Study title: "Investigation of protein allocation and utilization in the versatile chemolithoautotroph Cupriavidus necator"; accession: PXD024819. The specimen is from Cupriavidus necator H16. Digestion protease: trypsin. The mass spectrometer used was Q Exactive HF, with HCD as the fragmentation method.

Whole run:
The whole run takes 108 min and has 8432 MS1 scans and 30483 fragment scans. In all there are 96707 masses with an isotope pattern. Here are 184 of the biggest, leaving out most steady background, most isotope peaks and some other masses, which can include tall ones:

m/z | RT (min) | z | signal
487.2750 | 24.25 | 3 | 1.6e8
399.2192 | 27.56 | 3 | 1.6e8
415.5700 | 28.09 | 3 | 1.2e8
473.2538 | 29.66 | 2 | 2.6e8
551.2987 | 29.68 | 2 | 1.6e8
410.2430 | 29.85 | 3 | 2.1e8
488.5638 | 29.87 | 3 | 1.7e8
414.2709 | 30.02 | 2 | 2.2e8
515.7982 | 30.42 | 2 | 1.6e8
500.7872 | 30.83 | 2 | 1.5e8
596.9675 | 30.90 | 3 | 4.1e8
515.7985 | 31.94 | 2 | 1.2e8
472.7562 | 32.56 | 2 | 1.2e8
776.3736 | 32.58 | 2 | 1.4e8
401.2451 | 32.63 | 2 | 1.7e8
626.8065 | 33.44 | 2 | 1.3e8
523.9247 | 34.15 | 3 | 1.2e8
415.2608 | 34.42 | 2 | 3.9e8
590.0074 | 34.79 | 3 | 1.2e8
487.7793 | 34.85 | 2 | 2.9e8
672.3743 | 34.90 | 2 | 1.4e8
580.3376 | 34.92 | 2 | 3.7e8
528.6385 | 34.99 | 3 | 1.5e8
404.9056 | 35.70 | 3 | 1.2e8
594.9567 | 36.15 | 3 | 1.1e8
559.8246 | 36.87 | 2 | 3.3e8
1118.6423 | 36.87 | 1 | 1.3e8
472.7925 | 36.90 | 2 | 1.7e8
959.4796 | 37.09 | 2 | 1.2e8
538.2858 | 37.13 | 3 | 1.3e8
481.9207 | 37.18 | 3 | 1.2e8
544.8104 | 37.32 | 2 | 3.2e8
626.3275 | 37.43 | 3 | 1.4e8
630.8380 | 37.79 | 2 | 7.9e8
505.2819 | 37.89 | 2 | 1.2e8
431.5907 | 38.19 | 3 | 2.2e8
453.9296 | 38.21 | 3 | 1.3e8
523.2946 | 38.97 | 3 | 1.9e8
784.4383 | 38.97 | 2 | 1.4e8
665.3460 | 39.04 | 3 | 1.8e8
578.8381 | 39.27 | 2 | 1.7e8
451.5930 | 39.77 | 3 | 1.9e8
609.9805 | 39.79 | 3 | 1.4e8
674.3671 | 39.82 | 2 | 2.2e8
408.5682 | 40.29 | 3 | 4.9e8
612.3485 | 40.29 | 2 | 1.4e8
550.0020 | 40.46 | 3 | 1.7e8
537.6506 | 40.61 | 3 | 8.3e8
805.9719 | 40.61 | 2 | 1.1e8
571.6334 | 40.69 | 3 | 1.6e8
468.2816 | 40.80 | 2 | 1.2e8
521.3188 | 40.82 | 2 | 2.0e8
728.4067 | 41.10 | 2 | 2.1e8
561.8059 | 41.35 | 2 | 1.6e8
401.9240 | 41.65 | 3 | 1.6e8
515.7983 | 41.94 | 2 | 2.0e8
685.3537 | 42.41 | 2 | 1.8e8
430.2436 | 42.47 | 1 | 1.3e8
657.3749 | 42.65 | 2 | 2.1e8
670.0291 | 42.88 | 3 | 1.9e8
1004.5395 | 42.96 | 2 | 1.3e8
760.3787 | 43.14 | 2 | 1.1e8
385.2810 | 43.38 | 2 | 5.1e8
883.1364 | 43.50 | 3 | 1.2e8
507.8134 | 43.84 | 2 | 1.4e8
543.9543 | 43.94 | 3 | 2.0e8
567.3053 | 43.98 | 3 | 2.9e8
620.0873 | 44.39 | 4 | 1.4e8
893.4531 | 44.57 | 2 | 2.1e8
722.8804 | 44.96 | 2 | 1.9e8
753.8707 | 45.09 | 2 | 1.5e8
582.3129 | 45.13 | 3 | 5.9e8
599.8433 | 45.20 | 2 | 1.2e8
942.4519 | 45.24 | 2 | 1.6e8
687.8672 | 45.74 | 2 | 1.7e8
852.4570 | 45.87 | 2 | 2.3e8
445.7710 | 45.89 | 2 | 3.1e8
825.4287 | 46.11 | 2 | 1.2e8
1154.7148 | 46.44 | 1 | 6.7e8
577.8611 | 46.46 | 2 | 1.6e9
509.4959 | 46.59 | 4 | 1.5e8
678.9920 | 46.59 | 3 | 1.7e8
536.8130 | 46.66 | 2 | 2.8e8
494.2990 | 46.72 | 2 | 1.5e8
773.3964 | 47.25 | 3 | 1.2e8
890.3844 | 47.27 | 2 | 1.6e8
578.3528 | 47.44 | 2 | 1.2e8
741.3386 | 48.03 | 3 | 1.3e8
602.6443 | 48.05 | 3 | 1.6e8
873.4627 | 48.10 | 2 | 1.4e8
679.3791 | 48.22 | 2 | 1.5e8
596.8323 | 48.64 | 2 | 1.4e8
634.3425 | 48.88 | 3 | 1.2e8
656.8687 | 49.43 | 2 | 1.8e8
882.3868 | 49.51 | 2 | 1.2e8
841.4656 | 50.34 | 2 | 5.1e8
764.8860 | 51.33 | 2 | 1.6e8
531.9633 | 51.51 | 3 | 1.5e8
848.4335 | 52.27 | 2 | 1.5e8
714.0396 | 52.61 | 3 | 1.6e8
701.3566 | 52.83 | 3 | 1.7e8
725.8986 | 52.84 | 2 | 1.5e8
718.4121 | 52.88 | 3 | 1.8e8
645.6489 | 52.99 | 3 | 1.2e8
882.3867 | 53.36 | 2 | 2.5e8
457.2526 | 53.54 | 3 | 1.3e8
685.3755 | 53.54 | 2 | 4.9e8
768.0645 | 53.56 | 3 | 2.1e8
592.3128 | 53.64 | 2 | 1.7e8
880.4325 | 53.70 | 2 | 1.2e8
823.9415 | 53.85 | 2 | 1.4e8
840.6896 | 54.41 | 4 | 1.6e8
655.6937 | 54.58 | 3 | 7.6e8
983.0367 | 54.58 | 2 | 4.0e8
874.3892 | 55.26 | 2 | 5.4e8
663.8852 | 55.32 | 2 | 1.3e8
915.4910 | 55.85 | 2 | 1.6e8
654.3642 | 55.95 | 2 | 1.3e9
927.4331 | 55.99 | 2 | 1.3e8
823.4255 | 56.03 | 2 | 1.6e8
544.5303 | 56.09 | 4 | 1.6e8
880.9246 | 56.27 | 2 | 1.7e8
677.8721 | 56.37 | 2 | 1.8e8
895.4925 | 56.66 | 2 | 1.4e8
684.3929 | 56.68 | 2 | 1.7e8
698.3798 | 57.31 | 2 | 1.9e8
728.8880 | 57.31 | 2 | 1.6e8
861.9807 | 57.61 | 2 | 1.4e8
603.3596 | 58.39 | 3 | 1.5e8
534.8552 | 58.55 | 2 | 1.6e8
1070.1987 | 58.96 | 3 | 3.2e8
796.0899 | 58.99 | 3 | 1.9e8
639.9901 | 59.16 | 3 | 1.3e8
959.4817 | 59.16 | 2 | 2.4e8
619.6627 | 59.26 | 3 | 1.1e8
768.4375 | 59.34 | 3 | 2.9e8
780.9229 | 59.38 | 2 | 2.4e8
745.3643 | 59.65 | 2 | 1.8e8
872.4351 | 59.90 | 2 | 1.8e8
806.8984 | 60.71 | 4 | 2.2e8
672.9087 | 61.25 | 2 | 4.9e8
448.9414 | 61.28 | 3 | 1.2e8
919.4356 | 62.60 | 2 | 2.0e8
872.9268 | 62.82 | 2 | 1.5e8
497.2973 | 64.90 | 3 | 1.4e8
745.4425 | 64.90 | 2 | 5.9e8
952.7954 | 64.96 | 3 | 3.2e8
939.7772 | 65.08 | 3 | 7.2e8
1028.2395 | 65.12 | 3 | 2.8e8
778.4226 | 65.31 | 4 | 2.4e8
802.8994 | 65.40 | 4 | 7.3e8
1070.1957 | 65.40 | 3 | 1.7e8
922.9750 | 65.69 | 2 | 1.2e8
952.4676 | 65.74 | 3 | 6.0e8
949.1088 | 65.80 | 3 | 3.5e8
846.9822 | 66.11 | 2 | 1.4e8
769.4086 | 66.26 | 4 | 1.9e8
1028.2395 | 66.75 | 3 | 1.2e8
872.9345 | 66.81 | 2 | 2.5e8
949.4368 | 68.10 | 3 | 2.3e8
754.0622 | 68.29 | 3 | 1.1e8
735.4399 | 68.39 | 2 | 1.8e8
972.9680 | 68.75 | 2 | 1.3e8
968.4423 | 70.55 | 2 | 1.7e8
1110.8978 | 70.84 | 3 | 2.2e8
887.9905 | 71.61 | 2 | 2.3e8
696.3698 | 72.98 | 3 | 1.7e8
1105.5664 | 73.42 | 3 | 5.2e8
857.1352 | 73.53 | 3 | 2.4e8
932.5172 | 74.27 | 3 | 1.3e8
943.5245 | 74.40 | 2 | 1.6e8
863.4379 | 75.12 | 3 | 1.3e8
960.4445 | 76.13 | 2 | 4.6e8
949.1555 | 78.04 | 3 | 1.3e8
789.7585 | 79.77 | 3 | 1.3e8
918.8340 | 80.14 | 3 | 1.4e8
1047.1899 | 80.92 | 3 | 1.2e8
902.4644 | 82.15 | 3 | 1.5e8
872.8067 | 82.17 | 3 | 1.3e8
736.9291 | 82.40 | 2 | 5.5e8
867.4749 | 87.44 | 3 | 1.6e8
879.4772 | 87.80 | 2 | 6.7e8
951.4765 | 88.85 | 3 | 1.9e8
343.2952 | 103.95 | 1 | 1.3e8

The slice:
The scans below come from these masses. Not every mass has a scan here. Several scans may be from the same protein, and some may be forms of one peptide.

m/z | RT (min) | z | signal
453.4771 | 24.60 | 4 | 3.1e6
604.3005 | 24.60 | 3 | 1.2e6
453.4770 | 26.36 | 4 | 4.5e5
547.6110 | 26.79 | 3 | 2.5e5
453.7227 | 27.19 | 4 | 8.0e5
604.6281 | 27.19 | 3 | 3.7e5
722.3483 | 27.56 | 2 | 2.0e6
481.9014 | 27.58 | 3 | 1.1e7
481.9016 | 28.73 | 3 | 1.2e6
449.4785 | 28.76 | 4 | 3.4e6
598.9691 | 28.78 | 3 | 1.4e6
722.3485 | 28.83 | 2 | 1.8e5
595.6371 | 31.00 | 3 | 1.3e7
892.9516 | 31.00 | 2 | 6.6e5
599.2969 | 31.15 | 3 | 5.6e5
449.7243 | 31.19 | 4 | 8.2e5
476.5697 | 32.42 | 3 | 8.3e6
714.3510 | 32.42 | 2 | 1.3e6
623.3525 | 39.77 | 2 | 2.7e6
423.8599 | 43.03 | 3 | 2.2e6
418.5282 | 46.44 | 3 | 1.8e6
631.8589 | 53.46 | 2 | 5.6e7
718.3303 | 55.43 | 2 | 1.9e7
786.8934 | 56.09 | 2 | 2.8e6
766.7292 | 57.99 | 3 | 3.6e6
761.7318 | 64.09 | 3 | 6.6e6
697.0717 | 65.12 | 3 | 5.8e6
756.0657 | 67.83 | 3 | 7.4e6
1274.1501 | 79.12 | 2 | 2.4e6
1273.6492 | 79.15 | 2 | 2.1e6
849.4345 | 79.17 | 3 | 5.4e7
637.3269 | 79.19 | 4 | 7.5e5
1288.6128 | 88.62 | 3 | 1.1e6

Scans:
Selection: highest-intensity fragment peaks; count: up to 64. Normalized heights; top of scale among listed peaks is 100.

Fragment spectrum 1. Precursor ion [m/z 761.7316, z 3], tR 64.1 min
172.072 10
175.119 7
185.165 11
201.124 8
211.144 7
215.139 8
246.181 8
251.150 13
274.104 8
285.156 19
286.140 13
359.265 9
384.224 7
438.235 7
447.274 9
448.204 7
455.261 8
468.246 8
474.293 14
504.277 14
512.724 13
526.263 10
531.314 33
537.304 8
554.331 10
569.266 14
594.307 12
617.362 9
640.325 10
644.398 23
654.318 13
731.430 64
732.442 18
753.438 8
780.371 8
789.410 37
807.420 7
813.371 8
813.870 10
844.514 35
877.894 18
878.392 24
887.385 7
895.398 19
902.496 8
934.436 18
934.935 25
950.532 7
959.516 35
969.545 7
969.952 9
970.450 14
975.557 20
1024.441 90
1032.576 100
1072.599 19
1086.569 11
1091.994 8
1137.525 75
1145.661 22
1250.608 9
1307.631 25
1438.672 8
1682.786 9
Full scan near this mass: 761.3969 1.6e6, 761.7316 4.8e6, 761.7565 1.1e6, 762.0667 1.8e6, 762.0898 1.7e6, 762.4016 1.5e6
Ion assignments: LS internal = 201.124, LP internal = 211.144, y2 = 246.181, b2 = 251.150, IGD internal = 286.140, y3 = 359.265, b4 = 447.274, b8^2 = 448.204, y4 = 474.293, b9^2 = 512.724, y5 = 531.314, b10^2 = 569.266, b5 = 594.307, y6 = 644.398, b12^2 = 654.318, y7 = 731.430, b7 = 780.371, y8 = 844.514, b8 = 895.398, y9 = 975.557, b9 = 1024.441, y10 = 1032.576, b10 = 1137.525, y11 = 1145.661, b11 = 1250.608, b12 = 1307.631, b13 = 1438.672
Potential peptides:
  HLPVM(ox)EGDELIGMLSIGDLVK picked at isotope +1 [0.99]
From: CBS domain-containing protein (H16_A0062, Q0KFK7)

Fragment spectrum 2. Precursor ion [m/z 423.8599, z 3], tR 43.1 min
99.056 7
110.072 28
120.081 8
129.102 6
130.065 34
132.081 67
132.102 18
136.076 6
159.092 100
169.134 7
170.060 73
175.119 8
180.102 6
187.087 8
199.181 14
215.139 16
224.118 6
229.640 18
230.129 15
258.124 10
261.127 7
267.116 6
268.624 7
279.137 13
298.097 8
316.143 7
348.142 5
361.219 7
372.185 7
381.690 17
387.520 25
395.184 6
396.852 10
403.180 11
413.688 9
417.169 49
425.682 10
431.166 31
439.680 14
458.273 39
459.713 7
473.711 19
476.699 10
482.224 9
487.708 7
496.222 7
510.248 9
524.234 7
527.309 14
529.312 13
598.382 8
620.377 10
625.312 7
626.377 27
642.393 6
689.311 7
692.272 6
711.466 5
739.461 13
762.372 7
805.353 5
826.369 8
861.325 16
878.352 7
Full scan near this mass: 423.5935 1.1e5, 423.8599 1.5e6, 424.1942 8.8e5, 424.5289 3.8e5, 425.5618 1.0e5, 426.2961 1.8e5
Ion assignments: H immonium = 110.072, y1 = 132.102, W immonium = 159.092, y2-64 = 215.139, a2 = 230.129, b2 = 258.124, y2-18 = 261.127, y2 = 279.137, y6-64^2 = 381.690, AWH internal = 395.184, y6^2 = 413.688, b6^2 = 439.680, b7^2 = 496.222, y5-64 = 625.312, y5 = 689.311, y6-64 = 762.372, y6 = 826.369, b6 = 878.352
Potential peptides:
  WAWHC(cam)HLM(ox)L [0.90]
From: Copper resistance protein A, multi-copper oxidase (copA, Q0JZ57)

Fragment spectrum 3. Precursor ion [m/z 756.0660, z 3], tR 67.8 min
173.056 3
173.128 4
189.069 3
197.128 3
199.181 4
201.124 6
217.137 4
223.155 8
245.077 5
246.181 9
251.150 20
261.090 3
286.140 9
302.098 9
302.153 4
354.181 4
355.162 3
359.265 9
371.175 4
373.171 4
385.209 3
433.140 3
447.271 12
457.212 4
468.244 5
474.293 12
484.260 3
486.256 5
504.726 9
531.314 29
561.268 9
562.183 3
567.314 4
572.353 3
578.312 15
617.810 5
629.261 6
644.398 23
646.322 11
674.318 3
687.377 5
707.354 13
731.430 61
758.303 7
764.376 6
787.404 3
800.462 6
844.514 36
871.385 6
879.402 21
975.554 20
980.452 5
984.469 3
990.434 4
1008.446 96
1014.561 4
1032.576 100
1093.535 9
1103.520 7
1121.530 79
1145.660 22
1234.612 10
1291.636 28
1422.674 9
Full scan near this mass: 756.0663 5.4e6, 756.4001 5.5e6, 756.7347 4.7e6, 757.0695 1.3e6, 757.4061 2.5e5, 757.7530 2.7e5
Ion assignments: GD internal = 173.056, LS-28 internal = 173.128, GM internal = 189.069, PV internal = 197.128, LS internal = 201.124, a2 = 223.155, DE internal = 245.077, y2 = 246.181, b2 = 251.150, ME internal = 261.090, IGD internal = 286.140, EGD internal = 302.098, IGM internal = 302.153, b6^2 = 354.181, y3 = 359.265, SIGD internal = 373.171, GDLV internal = 385.209, MEGD internal = 433.140, b4 = 447.271, PVME internal = 457.212, y4 = 474.293, b9^2 = 504.726, y5 = 531.314, b10^2 = 561.268, b5 = 578.312, b11^2 = 617.810, PVMEGD internal = 629.261, y6 = 644.398, b12^2 = 646.322, b6 = 707.354, y7 = 731.430, b7 = 764.376, y8 = 844.514, b8 = 879.402, y9 = 975.554, a9 = 980.452, b9-18 = 990.434, b9 = 1008.446, y10-18 = 1014.561, y10 = 1032.576, a10 = 1093.535, b10-18 = 1103.520, b10 = 1121.530, y11 = 1145.660, b11 = 1234.612, b12 = 1291.636, b13 = 1422.674
Potential peptides:
  HLPVMEGDELIGMLSIGDLVK [0.99]
From: CBS domain-containing protein (H16_A0062, Q0KFK7)

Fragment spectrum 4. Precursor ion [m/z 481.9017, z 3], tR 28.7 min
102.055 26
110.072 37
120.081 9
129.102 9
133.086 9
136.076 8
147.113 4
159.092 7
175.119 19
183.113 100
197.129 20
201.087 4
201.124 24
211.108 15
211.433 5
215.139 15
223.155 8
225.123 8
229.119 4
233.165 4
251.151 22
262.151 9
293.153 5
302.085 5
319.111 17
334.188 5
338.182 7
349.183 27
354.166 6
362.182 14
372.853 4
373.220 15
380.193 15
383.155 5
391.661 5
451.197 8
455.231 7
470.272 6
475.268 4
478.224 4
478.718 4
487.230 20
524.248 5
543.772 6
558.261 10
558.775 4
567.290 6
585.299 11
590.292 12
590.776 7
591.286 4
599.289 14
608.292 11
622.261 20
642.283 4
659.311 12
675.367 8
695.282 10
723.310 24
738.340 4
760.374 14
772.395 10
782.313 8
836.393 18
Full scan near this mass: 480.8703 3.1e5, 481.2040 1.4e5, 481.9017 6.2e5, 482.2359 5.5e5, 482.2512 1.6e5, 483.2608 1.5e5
Ion assignments: a1 = 102.055, H immonium = 110.072, y1 = 175.119, a2 = 201.124, b2-18 = 211.108, b2 = 229.119, ELH-18 internal = 362.182, ELH internal = 380.193, y3 = 451.197, y8-64^2 = 455.231, y8-18^2 = 478.224, y8-17^2 = 478.718, y8^2 = 487.230, y9^2 = 543.772, y5-64 = 558.261, b5-18 = 590.292, y10-18^2 = 599.289, y5 = 622.261, y6-64 = 659.311, y6 = 723.310, y7-64 = 772.395, y7 = 836.393
Potential peptides:
  EVELHLTGNM(ox)ER [0.99]
From: Copper resistance protein A, multi-copper oxidase (copA, Q0JZ57)

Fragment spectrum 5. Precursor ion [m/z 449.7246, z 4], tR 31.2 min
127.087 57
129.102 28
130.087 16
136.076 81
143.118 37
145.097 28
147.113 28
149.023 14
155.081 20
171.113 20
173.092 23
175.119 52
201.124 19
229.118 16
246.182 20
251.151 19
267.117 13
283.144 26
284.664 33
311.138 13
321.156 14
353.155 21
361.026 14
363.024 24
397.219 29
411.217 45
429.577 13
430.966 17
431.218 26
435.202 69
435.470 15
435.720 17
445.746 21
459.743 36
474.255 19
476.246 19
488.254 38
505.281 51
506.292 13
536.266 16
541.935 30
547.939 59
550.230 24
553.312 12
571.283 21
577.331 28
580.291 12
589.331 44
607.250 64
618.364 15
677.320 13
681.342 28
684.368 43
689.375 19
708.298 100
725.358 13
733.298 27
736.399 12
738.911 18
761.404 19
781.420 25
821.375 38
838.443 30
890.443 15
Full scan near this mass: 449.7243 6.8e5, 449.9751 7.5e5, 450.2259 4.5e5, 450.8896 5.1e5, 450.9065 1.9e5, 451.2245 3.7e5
Ion assignments: a2 = 127.087, b2 = 155.081, y1 = 175.119, b11^3 = 397.219, y3 = 435.202, y15^4 = 435.470, y15^4 isotope = 435.720, b9^2 = 488.254, y9^2 = 536.266, y14^3 = 547.939, y4 = 550.230, y15^3 = 580.291, y5 = 607.250, b13^2 = 681.342, y6 = 708.298, b7 = 725.358, y7 = 821.375, b8 = 838.443
Potential peptides:
  GPGREVELHLTGN(deam)MER [0.99]
From: Copper resistance protein A, multi-copper oxidase (copA, Q0JZ57)

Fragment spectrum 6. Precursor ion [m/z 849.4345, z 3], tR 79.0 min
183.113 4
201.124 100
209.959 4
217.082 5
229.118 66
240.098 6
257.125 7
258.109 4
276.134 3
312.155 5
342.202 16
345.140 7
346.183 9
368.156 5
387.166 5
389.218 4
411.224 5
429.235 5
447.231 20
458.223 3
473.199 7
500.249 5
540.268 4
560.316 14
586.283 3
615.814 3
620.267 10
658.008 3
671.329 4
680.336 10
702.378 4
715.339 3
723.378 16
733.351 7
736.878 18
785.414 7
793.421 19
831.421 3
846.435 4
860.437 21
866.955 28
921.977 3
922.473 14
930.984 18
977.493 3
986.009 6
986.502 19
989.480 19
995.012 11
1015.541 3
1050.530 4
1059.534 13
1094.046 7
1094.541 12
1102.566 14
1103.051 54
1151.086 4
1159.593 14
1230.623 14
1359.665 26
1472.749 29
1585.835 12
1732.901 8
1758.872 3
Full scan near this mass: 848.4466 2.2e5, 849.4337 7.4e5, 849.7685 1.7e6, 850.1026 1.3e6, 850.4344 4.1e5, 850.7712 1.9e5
Ion assignments: a2 = 201.124, SE internal = 217.082, b2 = 229.118, EQ-18 internal = 240.098, QQ internal = 257.125, EQ internal = 258.109, QF internal = 276.134, b3 = 342.202, SEQ internal = 345.140, y4 = 346.183, QFI internal = 389.218, b4-18 = 411.224, b4 = 429.235, y5 = 447.231, ISEQ internal = 458.223, SEQQ internal = 473.199, b5-18 = 540.268, y6 = 560.316, y11^2 = 615.814, y12-18^2 = 671.329, y12^2 = 680.336, y7 = 723.378, y13^2 = 736.878, y14^2 = 793.421, y8 = 860.437, y15^2 = 866.955, y16-18^2 = 921.977, y16-17^2 = 922.473, y16^2 = 930.984, y17-18^2 = 986.009, y17-17^2 = 986.502, y9 = 989.480, y17^2 = 995.012, b17^2 = 1050.530, y18^2 = 1059.534, y19-18^2 = 1094.046, y19-17^2 = 1094.541, y10 = 1102.566, y19^2 = 1103.051, y20-17^2 = 1151.086, y20^2 = 1159.593, y11 = 1230.623, y12 = 1359.665, y13 = 1472.749, y14 = 1585.835, y15 = 1732.901
Potential peptides:
  DIISEQQFIIEQLEHYITGGGR [0.99]
From: CBS domain-containing protein (H16_A0062, Q0KFK7)

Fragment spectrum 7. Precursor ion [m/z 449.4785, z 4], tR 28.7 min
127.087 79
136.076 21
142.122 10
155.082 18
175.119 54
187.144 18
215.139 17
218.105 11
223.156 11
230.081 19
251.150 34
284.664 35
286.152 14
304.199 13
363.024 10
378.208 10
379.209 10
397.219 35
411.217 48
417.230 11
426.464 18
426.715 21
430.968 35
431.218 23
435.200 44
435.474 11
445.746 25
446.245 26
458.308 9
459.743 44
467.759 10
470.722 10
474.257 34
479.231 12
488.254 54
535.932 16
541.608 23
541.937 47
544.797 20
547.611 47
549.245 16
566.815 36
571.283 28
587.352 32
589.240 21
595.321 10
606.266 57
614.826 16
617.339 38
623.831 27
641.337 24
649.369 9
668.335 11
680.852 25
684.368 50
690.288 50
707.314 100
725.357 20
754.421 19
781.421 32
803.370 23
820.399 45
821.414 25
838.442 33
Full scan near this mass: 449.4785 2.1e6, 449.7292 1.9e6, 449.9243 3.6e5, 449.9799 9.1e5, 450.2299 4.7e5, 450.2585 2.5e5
Compared with scan 5, this peptide measures about 0.98 Da lighter. Recurring here: that scan's b2, b7, b8, b9^2, b11^3, y1 and y3. Shifted by that mass, divided by the ion's charge: scan 5's b13^2 to 680.852, y4 to 549.245, y5 to 606.266, y6 to 707.314, y7 to 820.399.
Ion assignments: a2 = 127.087, b2 = 155.082, y1 = 175.119, LT-28 internal = 187.144, LT internal = 215.139, y3^2 = 218.105, LH-28 internal = 223.156, LH internal = 251.150, y2-18 = 286.152, b11^3 = 397.219, y3 = 435.200, y8-17^2 = 470.722, y8^2 = 479.231, b9^2 = 488.254, b10^2 = 544.797, y14^3 = 547.611, y4 = 549.245, y5-17 = 589.240, b11^2 = 595.321, y5 = 606.266, b12-18^2 = 614.826, b12^2 = 623.831, PGREVE internal = 668.335, b13^2 = 680.852, y6-17 = 690.288, y6 = 707.314, b7 = 725.357, y7-17 = 803.370, y7 = 820.399, b8-17 = 821.414, b8 = 838.442
Potential peptides:
  GPGREVELHLTGNMER [0.99]
From: Copper resistance protein A, multi-copper oxidase (copA, Q0JZ57)

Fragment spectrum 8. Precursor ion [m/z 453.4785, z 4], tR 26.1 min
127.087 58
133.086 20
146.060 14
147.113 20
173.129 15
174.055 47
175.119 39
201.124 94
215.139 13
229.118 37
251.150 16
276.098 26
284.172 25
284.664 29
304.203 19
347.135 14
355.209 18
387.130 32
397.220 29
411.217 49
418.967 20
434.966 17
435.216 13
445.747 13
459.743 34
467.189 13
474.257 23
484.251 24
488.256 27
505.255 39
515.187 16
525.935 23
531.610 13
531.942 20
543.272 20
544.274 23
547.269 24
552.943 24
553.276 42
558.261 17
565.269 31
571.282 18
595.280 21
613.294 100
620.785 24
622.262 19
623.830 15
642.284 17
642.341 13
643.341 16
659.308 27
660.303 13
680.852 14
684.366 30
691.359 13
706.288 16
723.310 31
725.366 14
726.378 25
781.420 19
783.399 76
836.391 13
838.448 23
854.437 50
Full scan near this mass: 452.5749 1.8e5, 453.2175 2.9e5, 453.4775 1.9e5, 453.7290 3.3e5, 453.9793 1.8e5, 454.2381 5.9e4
Compared with scan 7, this peptide measures about 16.00 Da heavier. The peaks in common include scan 7's b7, b8, b9^2, b11^3, b12^2, b13^2 and y1. Moved by the same mass, divided by the ion's charge: that scan's y5 to 622.262, y6 to 723.310, y7 to 836.391, y14^3 to 552.943.
Ion assignments: a2 = 127.087, y1 = 175.119, b11^3 = 397.220, b8-17^2 = 411.217, b9^2 = 488.256, y14^3 = 552.943, y14^3 isotope = 553.276, y5-64 = 558.261, y5 = 622.262, b12^2 = 623.830, y6-64 = 659.308, b13^2 = 680.852, y6-17 = 706.288, y6 = 723.310, b7 = 725.366, y7 = 836.391, b8 = 838.448
Potential peptides:
  GPGREVELHLTGNM(ox)ER [0.99]
From: Copper resistance protein A, multi-copper oxidase (copA, Q0JZ57)

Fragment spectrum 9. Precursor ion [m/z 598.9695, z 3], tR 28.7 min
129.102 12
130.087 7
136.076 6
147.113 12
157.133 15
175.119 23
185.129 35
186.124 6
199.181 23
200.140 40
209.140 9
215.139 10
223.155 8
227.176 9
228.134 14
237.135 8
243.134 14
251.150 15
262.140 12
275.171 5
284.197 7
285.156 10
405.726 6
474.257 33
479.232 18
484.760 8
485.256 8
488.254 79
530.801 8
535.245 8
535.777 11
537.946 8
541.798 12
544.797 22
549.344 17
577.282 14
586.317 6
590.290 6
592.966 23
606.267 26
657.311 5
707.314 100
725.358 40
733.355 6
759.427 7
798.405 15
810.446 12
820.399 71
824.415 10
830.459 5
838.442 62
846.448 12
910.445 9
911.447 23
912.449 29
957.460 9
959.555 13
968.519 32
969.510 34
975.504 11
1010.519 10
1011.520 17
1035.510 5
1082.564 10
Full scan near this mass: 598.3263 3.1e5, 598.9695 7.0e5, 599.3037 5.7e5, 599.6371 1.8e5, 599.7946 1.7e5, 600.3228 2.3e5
The same neutral mass as scan 7, at another charge and at about the same time. The peaks in common include that scan's b8, b9^2, b10^2, y1, y5, y6, y7 and y8^2.
Ion assignments: y1 = 175.119, LT internal = 215.139, LH-28 internal = 223.155, EL internal = 243.134, LH internal = 251.150, y8^2 = 479.232, b9^2 = 488.254, y9^2 = 535.777, b10^2 = 544.797, b11-18^2 = 586.317, prec-18^3 = 592.966, y5 = 606.267, y6 = 707.314, b7 = 725.358, a8 = 810.446, y7 = 820.399, b8 = 838.442, y8 = 957.460, b9 = 975.504
Potential peptides:
  GPGREVELHLTGNMER [0.90]
From: Copper resistance protein A, multi-copper oxidase (copA, Q0JZ57)

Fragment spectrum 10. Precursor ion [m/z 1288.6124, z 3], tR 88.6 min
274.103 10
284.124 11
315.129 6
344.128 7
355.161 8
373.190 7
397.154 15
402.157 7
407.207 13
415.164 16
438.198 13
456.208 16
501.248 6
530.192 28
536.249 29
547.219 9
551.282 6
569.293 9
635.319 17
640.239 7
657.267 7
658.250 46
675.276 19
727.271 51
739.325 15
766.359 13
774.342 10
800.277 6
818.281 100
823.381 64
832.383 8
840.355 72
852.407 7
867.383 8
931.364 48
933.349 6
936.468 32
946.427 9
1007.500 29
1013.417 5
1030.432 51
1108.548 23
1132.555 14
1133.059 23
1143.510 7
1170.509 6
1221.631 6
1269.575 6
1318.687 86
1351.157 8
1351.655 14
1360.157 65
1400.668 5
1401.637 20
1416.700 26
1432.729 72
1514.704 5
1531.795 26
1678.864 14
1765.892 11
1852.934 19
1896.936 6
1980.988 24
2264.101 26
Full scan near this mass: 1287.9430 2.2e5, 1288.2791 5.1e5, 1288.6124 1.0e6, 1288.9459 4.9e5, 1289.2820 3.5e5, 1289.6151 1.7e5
Ion assignments: nothing assigned
Potential peptides: not identified

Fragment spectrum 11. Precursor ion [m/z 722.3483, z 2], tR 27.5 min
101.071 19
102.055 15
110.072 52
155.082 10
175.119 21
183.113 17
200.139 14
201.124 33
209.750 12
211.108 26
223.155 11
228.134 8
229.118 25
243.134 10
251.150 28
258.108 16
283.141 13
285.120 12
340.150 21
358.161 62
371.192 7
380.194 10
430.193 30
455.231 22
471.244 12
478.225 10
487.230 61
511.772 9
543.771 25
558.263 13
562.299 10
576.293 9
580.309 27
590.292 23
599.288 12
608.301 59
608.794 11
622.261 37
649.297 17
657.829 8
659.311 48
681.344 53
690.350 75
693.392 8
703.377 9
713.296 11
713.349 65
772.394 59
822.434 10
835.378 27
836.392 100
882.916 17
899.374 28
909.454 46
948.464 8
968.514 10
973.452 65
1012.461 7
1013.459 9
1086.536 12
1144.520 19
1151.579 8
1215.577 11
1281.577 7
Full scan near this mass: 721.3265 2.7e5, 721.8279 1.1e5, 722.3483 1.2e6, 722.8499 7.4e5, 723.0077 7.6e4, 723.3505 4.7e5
Same neutral mass as scan 4, at another charge. Shared peaks include that scan's b2, y1, y5, y7, y8^2 and y9^2.
Ion assignments: a1 = 102.055, H immonium = 110.072, y1 = 175.119, a2 = 201.124, b2-18 = 211.108, LH-28 internal = 223.155, b2 = 229.118, EL internal = 243.134, LH internal = 251.150, b3-18 = 340.150, b3 = 358.161, ELH internal = 380.194, y8-64^2 = 455.231, b4 = 471.244, y8-18^2 = 478.225, y8^2 = 487.230, y9-64^2 = 511.772, y9^2 = 543.771, y5-64 = 558.263, a5 = 580.309, b5-18 = 590.292, y10-18^2 = 599.288, b5 = 608.301, y5 = 622.261, y11^2 = 657.829, y6-64 = 659.311, prec-64^2 = 690.350, b6-18 = 703.377, prec-18^2 = 713.349, y7-64 = 772.394, b7 = 822.434, y7 = 836.392, y8-64 = 909.454, y8 = 973.452, y9 = 1086.536, y10-64 = 1151.579, y10 = 1215.577
Potential peptides:
  EVELHLTGNM(ox)ER [0.99]
From: Copper resistance protein A, multi-copper oxidase (copA, Q0JZ57)
Probable co-eluting peptide: ATQEIWGSM(ox)M(ox)QK, 2+, precursor 721.33. Ions: b4 = 430.193, y6 = 713.296, y7 = 899.374, y8 = 1012.461

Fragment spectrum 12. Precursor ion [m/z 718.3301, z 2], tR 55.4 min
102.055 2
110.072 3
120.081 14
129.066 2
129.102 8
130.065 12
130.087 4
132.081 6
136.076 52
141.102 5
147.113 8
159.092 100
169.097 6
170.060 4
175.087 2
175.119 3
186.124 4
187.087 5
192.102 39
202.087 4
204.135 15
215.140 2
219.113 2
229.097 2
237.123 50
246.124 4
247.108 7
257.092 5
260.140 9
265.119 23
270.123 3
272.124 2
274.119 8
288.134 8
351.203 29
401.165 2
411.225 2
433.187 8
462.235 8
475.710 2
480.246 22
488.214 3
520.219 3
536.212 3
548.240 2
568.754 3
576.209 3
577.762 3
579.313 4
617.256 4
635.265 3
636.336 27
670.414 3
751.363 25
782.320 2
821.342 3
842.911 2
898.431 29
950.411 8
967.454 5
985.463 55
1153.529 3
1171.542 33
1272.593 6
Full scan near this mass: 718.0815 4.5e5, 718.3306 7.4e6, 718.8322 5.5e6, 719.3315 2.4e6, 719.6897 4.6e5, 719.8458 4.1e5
Ion assignments: E immonium = 102.055, F immonium = 120.081, y1-18 = 129.102, y1-17 = 130.087, Y immonium = 136.076, y1 = 147.113, W immonium = 159.092, y2-18 = 186.124, y2 = 204.135, a2 = 237.123, WS-28 internal = 246.124, b2-18 = 247.108, TW-28 internal = 260.140, b2 = 265.119, TW-18 internal = 270.123, DGV internal = 272.124, WS internal = 274.119, TW internal = 288.134, y3 = 351.203, DGVE internal = 401.165, b3-18 = 433.187, y4-18 = 462.235, y4 = 480.246, b4-18 = 520.219, WSFD internal = 536.212, y10-17^2 = 577.762, y5 = 579.313, y6 = 636.336, y7 = 751.363, b6-18 = 782.320, y8 = 898.431, y9-18 = 967.454, y9 = 985.463, y10-18 = 1153.529, y10 = 1171.542, y11 = 1272.593
Potential peptides:
  YTWSFDGVEFGK [0.99]
From: Copper resistance protein A, multi-copper oxidase (copA, Q0JZ57)

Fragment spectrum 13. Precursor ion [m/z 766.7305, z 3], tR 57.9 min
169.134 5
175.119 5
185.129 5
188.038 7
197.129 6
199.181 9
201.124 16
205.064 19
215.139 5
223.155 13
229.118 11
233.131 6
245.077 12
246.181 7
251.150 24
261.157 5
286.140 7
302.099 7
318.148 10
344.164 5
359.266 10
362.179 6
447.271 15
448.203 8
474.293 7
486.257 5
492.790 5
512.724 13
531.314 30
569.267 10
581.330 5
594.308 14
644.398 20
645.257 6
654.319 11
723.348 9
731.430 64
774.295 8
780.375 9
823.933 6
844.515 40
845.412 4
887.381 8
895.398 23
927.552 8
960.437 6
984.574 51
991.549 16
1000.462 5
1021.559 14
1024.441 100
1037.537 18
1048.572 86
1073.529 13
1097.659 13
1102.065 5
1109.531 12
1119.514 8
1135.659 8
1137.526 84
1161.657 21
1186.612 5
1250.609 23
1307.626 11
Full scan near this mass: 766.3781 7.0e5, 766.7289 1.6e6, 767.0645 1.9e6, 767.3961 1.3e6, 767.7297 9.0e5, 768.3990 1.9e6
Relative to scan 3, the neutral mass is about 31.99 Da heavier. The peaks in common include scan 3's b4, y2, y3, y4, y5, y6, y7 and y8.
Ion assignments: PV-28 internal = 169.134, PV internal = 197.129, LS internal = 201.124, GM(ox) internal = 205.064, a2 = 223.155, DL internal = 229.118, DE internal = 245.077, y2 = 246.181, b2 = 251.150, IGD internal = 286.140, EGD internal = 302.099, IGM(ox) internal = 318.148, PVM(ox) internal = 344.164, y3 = 359.266, b6^2 = 362.179, b4 = 447.271, b8^2 = 448.203, y4 = 474.293, b9^2 = 512.724, y5 = 531.314, b10^2 = 569.267, y11^2 = 581.330, b5 = 594.308, y6 = 644.398, PVM(ox)EGD internal = 645.257, b12^2 = 654.319, b6 = 723.348, y7 = 731.430, b7 = 780.375, y8 = 844.515, b8 = 895.398, y9-64 = 927.552, b9-64 = 960.437, y10-64 = 984.574, y9 = 991.549, b9 = 1024.441, y10 = 1048.572, b10-64 = 1073.529, y11-64 = 1097.659, a10 = 1109.531, b10-18 = 1119.514, b10 = 1137.526, y11 = 1161.657, b11-64 = 1186.612, b11 = 1250.609, b12 = 1307.626
Potential peptides:
  HLPVM(ox)EGDELIGM(ox)LSIGDLVK [0.99]
From: CBS domain-containing protein (H16_A0062, Q0KFK7)

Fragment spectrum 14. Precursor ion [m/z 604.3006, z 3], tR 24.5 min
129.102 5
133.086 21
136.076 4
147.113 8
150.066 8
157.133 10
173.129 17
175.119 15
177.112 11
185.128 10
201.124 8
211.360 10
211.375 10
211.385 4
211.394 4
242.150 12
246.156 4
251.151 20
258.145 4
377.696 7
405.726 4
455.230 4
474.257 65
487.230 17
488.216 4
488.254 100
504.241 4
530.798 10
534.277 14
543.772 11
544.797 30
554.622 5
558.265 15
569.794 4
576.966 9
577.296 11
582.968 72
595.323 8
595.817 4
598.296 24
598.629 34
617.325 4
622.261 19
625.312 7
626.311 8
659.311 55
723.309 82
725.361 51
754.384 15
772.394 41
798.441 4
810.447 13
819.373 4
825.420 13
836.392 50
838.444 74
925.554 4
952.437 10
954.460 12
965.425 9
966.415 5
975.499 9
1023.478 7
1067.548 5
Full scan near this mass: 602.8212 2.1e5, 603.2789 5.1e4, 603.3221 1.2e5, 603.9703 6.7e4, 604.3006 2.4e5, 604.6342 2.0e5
The same neutral mass as scan 8, at another charge, but 2 min earlier. The peaks in common include scan 8's b7, b8, b9^2, y1, y5, y6 and y7.
Ion assignments: y1 = 175.119, LH internal = 251.151, y8-64^2 = 455.230, y8^2 = 487.230, b9^2 = 488.254, y9^2 = 543.772, b10^2 = 544.797, y5-64 = 558.265, prec-64^3 = 582.968, b11^2 = 595.323, prec-18^3 = 598.296, prec-17^3 = 598.629, y5 = 622.261, y6-64 = 659.311, y6 = 723.309, b7 = 725.361, y7-64 = 772.394, a8 = 810.447, y7-17 = 819.373, y7 = 836.392, b8 = 838.444, b9 = 975.499
Potential peptides:
  GPGREVELHLTGNM(ox)ER [0.90]
From: Copper resistance protein A, multi-copper oxidase (copA, Q0JZ57)

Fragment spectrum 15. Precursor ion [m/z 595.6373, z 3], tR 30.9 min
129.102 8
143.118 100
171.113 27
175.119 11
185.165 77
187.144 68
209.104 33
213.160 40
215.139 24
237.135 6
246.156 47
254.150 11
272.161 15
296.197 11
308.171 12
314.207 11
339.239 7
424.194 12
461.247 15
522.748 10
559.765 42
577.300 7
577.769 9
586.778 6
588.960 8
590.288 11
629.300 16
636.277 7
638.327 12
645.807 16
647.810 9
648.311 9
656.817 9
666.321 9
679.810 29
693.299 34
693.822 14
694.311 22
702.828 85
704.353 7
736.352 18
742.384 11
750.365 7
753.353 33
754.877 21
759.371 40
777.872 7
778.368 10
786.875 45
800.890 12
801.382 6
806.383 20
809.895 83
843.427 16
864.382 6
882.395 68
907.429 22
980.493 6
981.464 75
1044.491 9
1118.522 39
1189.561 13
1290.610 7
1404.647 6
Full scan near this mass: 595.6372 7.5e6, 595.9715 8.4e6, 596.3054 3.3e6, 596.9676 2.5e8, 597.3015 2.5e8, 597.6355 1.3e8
Ion assignments: y1 = 175.119, a2 = 185.165, b2 = 213.160, y2 = 246.156, TIG-18 internal = 254.150, TIG internal = 272.161, b3-18 = 296.197, b3 = 314.207, y10^2 = 522.748, y11-18^2 = 577.769, y11^2 = 586.778, y7-64 = 629.300, y6 = 636.277, y13-64^2 = 647.810, y13-64^2 isotope = 648.311, y13^2 = 679.810, y7 = 693.299, b14-17^2 = 704.353, y14^2 = 736.352, y8-64 = 742.384, y15-64^2 = 754.877, y15-18^2 = 777.872, y15-17^2 = 778.368, y15^2 = 786.875, y8 = 806.383, y9-64 = 843.427, y9 = 907.429, y10-64 = 980.493, y10 = 1044.491
Potential peptides:
  VLTLADQHTIGGAM(ox)DAR [0.99]
From: Copper resistance protein A, multi-copper oxidase (copA, Q0JZ57)

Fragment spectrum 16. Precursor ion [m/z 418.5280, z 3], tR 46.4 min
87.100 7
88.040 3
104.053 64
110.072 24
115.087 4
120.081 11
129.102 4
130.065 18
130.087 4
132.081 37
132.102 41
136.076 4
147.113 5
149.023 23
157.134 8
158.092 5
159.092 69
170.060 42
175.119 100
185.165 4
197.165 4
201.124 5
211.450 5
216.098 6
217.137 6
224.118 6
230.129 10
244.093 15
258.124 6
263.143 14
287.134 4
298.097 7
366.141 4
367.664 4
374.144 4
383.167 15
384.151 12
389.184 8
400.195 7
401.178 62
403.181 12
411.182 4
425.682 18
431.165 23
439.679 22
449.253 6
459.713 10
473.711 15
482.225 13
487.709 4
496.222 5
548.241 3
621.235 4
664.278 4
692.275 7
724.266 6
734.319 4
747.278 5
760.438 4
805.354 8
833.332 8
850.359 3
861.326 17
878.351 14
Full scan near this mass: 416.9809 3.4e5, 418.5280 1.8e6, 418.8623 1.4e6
Compared with scan 2, this peptide measures about 16.00 Da lighter. The peaks in common include that scan's b2, b6, b6^2, b7^2 and y1. Shifted by that mass: that scan's y2 to 263.143.
Ion assignments: M immonium = 104.053, H immonium = 110.072, y1 = 132.102, W immonium = 159.092, a2 = 230.129, b2 = 258.124, y2 = 263.143, C(cam)HL internal = 411.182, b6^2 = 439.679, b7^2 = 496.222, HC(cam)HL internal = 548.241, WHC(cam)H internal = 621.235, a6 = 850.359, b6 = 878.351
Potential peptides:
  WAWHC(cam)HLML [0.60]
From: Copper resistance protein A, multi-copper oxidase (copA, Q0JZ57), if the peptide is right

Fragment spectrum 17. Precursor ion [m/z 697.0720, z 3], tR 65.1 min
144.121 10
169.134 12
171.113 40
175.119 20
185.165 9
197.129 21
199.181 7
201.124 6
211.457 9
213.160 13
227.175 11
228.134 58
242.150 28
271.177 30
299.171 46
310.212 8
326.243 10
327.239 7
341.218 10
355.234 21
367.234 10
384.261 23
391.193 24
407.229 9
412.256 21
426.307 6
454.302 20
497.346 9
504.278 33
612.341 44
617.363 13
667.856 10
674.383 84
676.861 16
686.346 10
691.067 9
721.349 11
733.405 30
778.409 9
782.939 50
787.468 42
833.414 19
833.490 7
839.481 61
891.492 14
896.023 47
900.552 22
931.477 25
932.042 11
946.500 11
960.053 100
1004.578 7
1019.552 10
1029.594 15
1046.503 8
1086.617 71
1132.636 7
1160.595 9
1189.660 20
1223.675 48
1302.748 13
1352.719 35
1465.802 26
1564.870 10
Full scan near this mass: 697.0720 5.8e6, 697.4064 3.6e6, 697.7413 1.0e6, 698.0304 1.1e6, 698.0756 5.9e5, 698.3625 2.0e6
Ion assignments: b2 = 171.113, y1 = 175.119, LV-28 internal = 185.165, LL-28 internal = 199.181, LS internal = 201.124, LV internal = 213.160, LL internal = 227.175, b3 = 228.134, IGA internal = 242.150, a4 = 271.177, b4 = 299.171, LLV internal = 326.243, IGAL internal = 355.234, a5 = 384.261, y3 = 391.193, b5 = 412.256, y4 = 504.278, y11^2 = 612.341, y5 = 617.363, y12-18^2 = 667.856, y6 = 674.383, y12^2 = 676.861, prec-18^3 = 691.067, y13^2 = 733.405, y14^2 = 782.939, y7 = 787.468, y15^2 = 839.481, y16^2 = 896.023, y8 = 900.552, y18^2 = 960.053, y9 = 1029.594, y10 = 1086.617, b12 = 1189.660, y11 = 1223.675, b13 = 1302.748, y12 = 1352.719, y13 = 1465.802, y14 = 1564.870
Potential peptides:
  GIGALLVIEHGEILGILSER [0.99]
From: CBS domain-containing protein (H16_A0062, Q0KFK7)

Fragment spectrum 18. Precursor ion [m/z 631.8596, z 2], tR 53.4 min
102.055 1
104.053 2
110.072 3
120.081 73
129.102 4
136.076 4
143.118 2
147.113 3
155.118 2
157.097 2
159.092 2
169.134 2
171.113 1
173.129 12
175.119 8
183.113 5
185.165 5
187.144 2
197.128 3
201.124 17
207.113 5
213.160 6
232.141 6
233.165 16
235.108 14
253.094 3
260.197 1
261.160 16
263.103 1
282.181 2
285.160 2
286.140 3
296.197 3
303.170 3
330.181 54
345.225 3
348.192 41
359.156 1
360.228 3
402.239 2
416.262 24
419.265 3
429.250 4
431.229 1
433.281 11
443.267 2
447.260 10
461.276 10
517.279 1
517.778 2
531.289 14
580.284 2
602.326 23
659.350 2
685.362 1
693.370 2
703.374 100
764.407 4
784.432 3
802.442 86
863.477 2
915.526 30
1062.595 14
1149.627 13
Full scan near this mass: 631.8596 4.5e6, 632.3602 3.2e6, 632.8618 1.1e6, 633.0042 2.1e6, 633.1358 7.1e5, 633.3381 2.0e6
Ion assignments: F immonium = 120.081, LG-28 internal = 143.118, LG internal = 171.113, a2 = 173.129, y1 = 175.119, b2-18 = 183.113, LV-28 internal = 185.165, b2 = 201.124, SF-28 internal = 207.113, LV internal = 213.160, y2 = 232.141, FL-28 internal = 233.165, SF internal = 235.108, FL internal = 261.160, b3-18 = 330.181, y3 = 345.225, b3 = 348.192, TADA internal = 359.156, FLV internal = 360.228, y4 = 416.262, a4 = 433.281, b4-18 = 443.267, SFLV internal = 447.260, b4 = 461.276, y5 = 531.289, y6 = 602.326, y7-18 = 685.362, y7 = 703.374, y8-18 = 784.432, y8 = 802.442, y9 = 915.526, y10 = 1062.595, y11 = 1149.627
Potential peptides:
  ISFLVTADALGR [0.99]
From: Copper resistance protein A, multi-copper oxidase (copA, Q0JZ57)

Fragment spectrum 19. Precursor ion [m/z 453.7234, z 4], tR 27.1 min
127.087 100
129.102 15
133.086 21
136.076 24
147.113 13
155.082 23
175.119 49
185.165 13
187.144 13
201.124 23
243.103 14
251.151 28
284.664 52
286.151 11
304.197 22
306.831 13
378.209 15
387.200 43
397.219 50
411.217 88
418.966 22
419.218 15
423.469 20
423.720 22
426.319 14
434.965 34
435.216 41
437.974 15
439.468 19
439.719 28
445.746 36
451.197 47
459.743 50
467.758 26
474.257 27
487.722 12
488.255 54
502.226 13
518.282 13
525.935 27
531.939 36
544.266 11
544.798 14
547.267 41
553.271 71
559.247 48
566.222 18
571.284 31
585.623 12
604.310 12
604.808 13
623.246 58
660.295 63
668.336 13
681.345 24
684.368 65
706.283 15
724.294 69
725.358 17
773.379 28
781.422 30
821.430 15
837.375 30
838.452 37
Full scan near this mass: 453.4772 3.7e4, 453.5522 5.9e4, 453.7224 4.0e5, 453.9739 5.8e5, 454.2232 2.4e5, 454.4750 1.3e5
Against scan 8, this peptide measures about 0.98 Da heavier. Recurring here: that scan's b7, b9^2, b11^3 and y1. Moved by the same mass, divided by the ion's charge: scan 8's b13^2 to 681.345, y5 to 623.246, y6 to 724.294, y7 to 837.375, y14^3 to 553.271.
Ion assignments: a2 = 127.087, b2 = 155.082, y1 = 175.119, LH internal = 251.151, y2-18 = 286.151, y3-64 = 387.200, b11^3 = 397.219, y15^4 = 439.468, y15^4 isotope = 439.719, y3 = 451.197, y8^2 = 487.722, b9^2 = 488.255, y4-64 = 502.226, y9^2 = 544.266, b10^2 = 544.798, y14^3 = 553.271, y5-64 = 559.247, y4 = 566.222, y15^3 = 585.623, y5 = 623.246, y6-64 = 660.295, PGREVE internal = 668.336, b13^2 = 681.345, y6-18 = 706.283, y6 = 724.294, b7 = 725.358, y7-64 = 773.379, y7 = 837.375
Potential peptides:
  GPGREVELHLTGN(deam)M(ox)ER [0.99]
From: Copper resistance protein A, multi-copper oxidase (copA, Q0JZ57)

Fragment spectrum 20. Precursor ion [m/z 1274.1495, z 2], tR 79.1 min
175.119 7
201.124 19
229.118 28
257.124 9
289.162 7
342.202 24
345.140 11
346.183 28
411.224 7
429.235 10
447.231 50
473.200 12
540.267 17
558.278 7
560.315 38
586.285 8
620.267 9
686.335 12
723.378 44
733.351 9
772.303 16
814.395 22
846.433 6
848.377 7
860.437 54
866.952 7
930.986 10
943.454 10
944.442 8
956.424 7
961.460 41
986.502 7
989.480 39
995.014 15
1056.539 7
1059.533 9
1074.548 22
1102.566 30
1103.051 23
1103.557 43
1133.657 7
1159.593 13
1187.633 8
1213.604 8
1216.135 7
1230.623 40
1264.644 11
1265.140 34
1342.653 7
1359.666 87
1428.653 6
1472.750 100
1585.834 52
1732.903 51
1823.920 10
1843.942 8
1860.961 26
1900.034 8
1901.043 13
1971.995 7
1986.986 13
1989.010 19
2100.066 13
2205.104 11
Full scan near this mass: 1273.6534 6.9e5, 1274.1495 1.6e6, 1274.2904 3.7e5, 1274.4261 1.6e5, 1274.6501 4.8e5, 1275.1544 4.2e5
Ion assignments: y1 = 175.119, a2 = 201.124, b2 = 229.118, QQ internal = 257.124, y3 = 289.162, b3 = 342.202, SEQ internal = 345.140, y4 = 346.183, b4-18 = 411.224, b4 = 429.235, y5 = 447.231, SEQQ internal = 473.200, b5-18 = 540.267, b5 = 558.278, y6 = 560.315, b6 = 686.335, y7 = 723.378, b7 = 814.395, y8 = 860.437, y15^2 = 866.952, y16^2 = 930.986, b8-18 = 943.454, b8-17 = 944.442, b8 = 961.460, y17-17^2 = 986.502, y9 = 989.480, y17^2 = 995.014, b9-18 = 1056.539, y18^2 = 1059.533, b9 = 1074.548, y10 = 1102.566, y19^2 = 1103.051, y19^2 isotope = 1103.557, y20^2 = 1159.593, b10 = 1187.633, y11-17 = 1213.604, y21^2 = 1216.135, y11 = 1230.623, prec-18^2 = 1264.644, prec-17^2 = 1265.140, y12 = 1359.666, y13 = 1472.750, y14 = 1585.834, y15 = 1732.903, b15 = 1823.920, y16-17 = 1843.942, y16 = 1860.961, y17-17 = 1971.995, b16 = 1986.986, y17 = 1989.010, b17 = 2100.066, y19 = 2205.104
Potential peptides:
  DIISEQQFIIEQLEHYITGGGR picked at isotope +1 [0.99]
From: CBS domain-containing protein (H16_A0062, Q0KFK7)

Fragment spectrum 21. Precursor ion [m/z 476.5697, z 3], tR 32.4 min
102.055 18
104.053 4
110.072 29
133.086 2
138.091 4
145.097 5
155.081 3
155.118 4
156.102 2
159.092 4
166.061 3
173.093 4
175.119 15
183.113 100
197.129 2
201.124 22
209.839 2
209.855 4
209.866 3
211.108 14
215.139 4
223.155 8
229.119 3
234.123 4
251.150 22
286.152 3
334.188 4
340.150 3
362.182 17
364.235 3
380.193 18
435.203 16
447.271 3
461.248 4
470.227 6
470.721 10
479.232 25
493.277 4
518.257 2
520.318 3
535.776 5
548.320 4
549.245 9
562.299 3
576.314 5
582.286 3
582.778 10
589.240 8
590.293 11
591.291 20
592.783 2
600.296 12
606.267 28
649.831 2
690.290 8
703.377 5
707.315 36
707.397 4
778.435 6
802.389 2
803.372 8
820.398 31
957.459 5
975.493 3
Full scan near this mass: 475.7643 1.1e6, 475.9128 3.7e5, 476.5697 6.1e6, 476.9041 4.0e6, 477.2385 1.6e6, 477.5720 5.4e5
Against scan 11, the neutral mass is about 15.99 Da lighter. Shared peaks include scan 11's b2 and y1. Moved by the same mass, divided by the ion's charge: that scan's y5 to 606.267, y7 to 820.398, y8 to 957.459, y8^2 to 479.232, y9^2 to 535.776.
Ion assignments: a1 = 102.055, M immonium = 104.053, H immonium = 110.072, y1 = 175.119, LT-18 internal = 197.129, a2 = 201.124, b2-18 = 211.108, LT internal = 215.139, LH-28 internal = 223.155, b2 = 229.119, LH internal = 251.150, y2-18 = 286.152, b3-18 = 340.150, ELH-18 internal = 362.182, LHL internal = 364.235, ELH internal = 380.193, y3 = 435.203, y8-18^2 = 470.227, y8-17^2 = 470.721, y8^2 = 479.232, ELHL internal = 493.277, y9^2 = 535.776, y4 = 549.245, y5-17 = 589.240, b5-18 = 590.293, y10-18^2 = 591.291, y10^2 = 600.296, y5 = 606.267, y11^2 = 649.831, y6-17 = 690.290, b6-18 = 703.377, y6 = 707.315, y7-18 = 802.389, y7-17 = 803.372, y7 = 820.398, y8 = 957.459, b9-18 = 975.493
Potential peptides:
  EVELHLTGNMER [0.99]
From: Copper resistance protein A, multi-copper oxidase (copA, Q0JZ57)

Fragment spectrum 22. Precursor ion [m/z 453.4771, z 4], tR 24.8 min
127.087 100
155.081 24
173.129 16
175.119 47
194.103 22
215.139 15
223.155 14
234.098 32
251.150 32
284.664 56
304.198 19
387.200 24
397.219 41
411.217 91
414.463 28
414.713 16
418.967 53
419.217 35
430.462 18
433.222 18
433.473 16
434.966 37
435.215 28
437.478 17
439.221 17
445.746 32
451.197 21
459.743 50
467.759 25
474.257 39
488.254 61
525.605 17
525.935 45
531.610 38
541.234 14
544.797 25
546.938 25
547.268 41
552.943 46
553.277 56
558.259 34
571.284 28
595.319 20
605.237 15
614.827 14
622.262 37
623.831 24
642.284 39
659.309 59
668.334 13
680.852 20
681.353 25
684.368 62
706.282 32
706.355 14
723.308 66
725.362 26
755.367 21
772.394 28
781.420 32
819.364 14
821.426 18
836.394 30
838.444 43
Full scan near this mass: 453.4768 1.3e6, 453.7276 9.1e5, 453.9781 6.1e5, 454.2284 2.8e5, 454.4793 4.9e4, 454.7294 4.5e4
The same neutral mass as scan 14, in a different charge state and at about the same time. Recurring here: scan 14's b8, b9^2, b10^2, b11^2, y1, y5, y6 and y7.
Ion assignments: a2 = 127.087, b2 = 155.081, y1 = 175.119, y3-64 = 387.200, b11^3 = 397.219, prec-64^4 = 437.478, y15^4 = 439.221, y3 = 451.197, b9^2 = 488.254, b10^2 = 544.797, y14^3 = 552.943, y14^3 isotope = 553.277, y5-64 = 558.259, b11^2 = 595.319, y5-17 = 605.237, b12-18^2 = 614.827, y5 = 622.262, b12^2 = 623.831, y6-64 = 659.309, PGREVE internal = 668.334, b13^2 = 680.852, b13^2 isotope = 681.353, y6-17 = 706.282, y6 = 723.308, b7 = 725.362, y7-64 = 772.394, y7-17 = 819.364, y7 = 836.394, b8 = 838.444
Potential peptides:
  GPGREVELHLTGNM(ox)ER [0.99]
From: Copper resistance protein A, multi-copper oxidase (copA, Q0JZ57)

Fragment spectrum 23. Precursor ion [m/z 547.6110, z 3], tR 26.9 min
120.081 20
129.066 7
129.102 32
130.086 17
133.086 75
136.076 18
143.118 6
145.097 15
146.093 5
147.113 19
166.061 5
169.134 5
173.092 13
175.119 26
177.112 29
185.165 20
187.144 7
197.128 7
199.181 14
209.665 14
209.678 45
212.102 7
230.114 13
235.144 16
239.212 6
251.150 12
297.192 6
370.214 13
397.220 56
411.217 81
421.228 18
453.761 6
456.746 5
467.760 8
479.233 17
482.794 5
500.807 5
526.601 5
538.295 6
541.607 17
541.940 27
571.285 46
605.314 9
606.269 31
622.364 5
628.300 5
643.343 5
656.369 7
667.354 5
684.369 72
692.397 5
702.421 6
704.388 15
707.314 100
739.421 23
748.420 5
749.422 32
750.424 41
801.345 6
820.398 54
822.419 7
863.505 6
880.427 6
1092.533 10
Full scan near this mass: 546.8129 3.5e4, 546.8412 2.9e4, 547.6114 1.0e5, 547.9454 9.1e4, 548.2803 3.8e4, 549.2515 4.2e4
Relative to scan 7, this peptide measures about 154.07 Da lighter. The peaks in common include that scan's y1, y5, y6, y7 and y8^2. Shifted by that mass, divided by the ion's charge: scan 7's b7 to 571.285 (b5 here), b8 to 684.369 (b6 here), b9^2 to 411.217 (b7^2 here), b10^2 to 467.760 (b8^2 here).
Ion assignments: y1 = 175.119, b7^2 = 411.217, b8^2 = 467.760, y8^2 = 479.233, prec-18^3 = 541.607, prec-17^3 = 541.940, b5 = 571.285, y5 = 606.269, a6 = 656.369, b6 = 684.369, y6 = 707.314, y7 = 820.398
Potential peptides:
  GREVELHLTGNMER [0.90]
From: Copper resistance protein A, multi-copper oxidase (copA, Q0JZ57)

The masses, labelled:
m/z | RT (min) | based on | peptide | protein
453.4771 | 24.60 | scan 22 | GPGREVELHLTGNM(ox)ER | copA
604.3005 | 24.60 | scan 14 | GPGREVELHLTGNM(ox)ER | copA
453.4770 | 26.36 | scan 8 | GPGREVELHLTGNM(ox)ER | copA
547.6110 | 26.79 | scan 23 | GREVELHLTGNMER | copA
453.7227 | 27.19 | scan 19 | GPGREVELHLTGN(deam)M(ox)ER | copA
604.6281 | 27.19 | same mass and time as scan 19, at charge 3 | GPGREVELHLTGN(deam)M(ox)ER | copA
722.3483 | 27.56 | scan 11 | EVELHLTGNM(ox)ER | copA
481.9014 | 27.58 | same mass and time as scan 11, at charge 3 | EVELHLTGNM(ox)ER | copA
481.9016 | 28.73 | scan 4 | EVELHLTGNM(ox)ER | copA
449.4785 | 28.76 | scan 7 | GPGREVELHLTGNMER | copA
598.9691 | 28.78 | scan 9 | GPGREVELHLTGNMER | copA
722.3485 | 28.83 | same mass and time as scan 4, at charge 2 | EVELHLTGNM(ox)ER | copA
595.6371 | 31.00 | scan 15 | VLTLADQHTIGGAM(ox)DAR | copA
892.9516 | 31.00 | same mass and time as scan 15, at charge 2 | VLTLADQHTIGGAM(ox)DAR | copA
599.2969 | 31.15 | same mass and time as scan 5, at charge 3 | GPGREVELHLTGN(deam)MER | copA
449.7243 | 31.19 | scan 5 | GPGREVELHLTGN(deam)MER | copA
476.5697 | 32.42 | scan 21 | EVELHLTGNMER | copA
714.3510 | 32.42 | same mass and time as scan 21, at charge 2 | EVELHLTGNMER | copA
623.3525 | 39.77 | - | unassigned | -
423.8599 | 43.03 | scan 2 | WAWHC(cam)HLM(ox)L | copA
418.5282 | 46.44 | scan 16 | WAWHC(cam)HLML (uncertain) | copA, if the peptide is right
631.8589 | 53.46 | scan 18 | ISFLVTADALGR | copA
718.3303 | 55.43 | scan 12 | YTWSFDGVEFGK | copA
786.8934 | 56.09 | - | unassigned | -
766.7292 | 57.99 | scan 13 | HLPVM(ox)EGDELIGM(ox)LSIGDLVK | CBS domain-containing protein (Q0KFK7)
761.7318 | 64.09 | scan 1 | HLPVM(ox)EGDELIGMLSIGDLVK picked at isotope +1 | CBS domain-containing protein (Q0KFK7)
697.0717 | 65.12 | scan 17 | GIGALLVIEHGEILGILSER | CBS domain-containing protein (Q0KFK7)
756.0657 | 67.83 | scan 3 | HLPVMEGDELIGMLSIGDLVK | CBS domain-containing protein (Q0KFK7)
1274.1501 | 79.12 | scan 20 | DIISEQQFIIEQLEHYITGGGR picked at isotope +1 | CBS domain-containing protein (Q0KFK7)
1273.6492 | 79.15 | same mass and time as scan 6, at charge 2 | DIISEQQFIIEQLEHYITGGGR | CBS domain-containing protein (Q0KFK7)
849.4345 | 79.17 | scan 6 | DIISEQQFIIEQLEHYITGGGR | CBS domain-containing protein (Q0KFK7)
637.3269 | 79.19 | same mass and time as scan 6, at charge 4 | DIISEQQFIIEQLEHYITGGGR | CBS domain-containing protein (Q0KFK7)
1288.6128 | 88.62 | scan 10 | unassigned | -

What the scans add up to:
- Scans 1, 3, 6, 13, 17 and 20: 3 peptides of CBS domain-containing protein (H16_A0062, Q0KFK7). These scans cover residues 36-55 and 104-146 of its 146 residues.
- Scans 2, 4, 5, 7, 8, 9, 11, 12, 14, 15, 18, 19, 21, 22 and 23: 7 peptides of Copper resistance protein A, multi-copper oxidase (copA, Q0JZ57). These scans cover residues 480-524 and 581-601 of its 614 residues. Scan 16 may belong here too.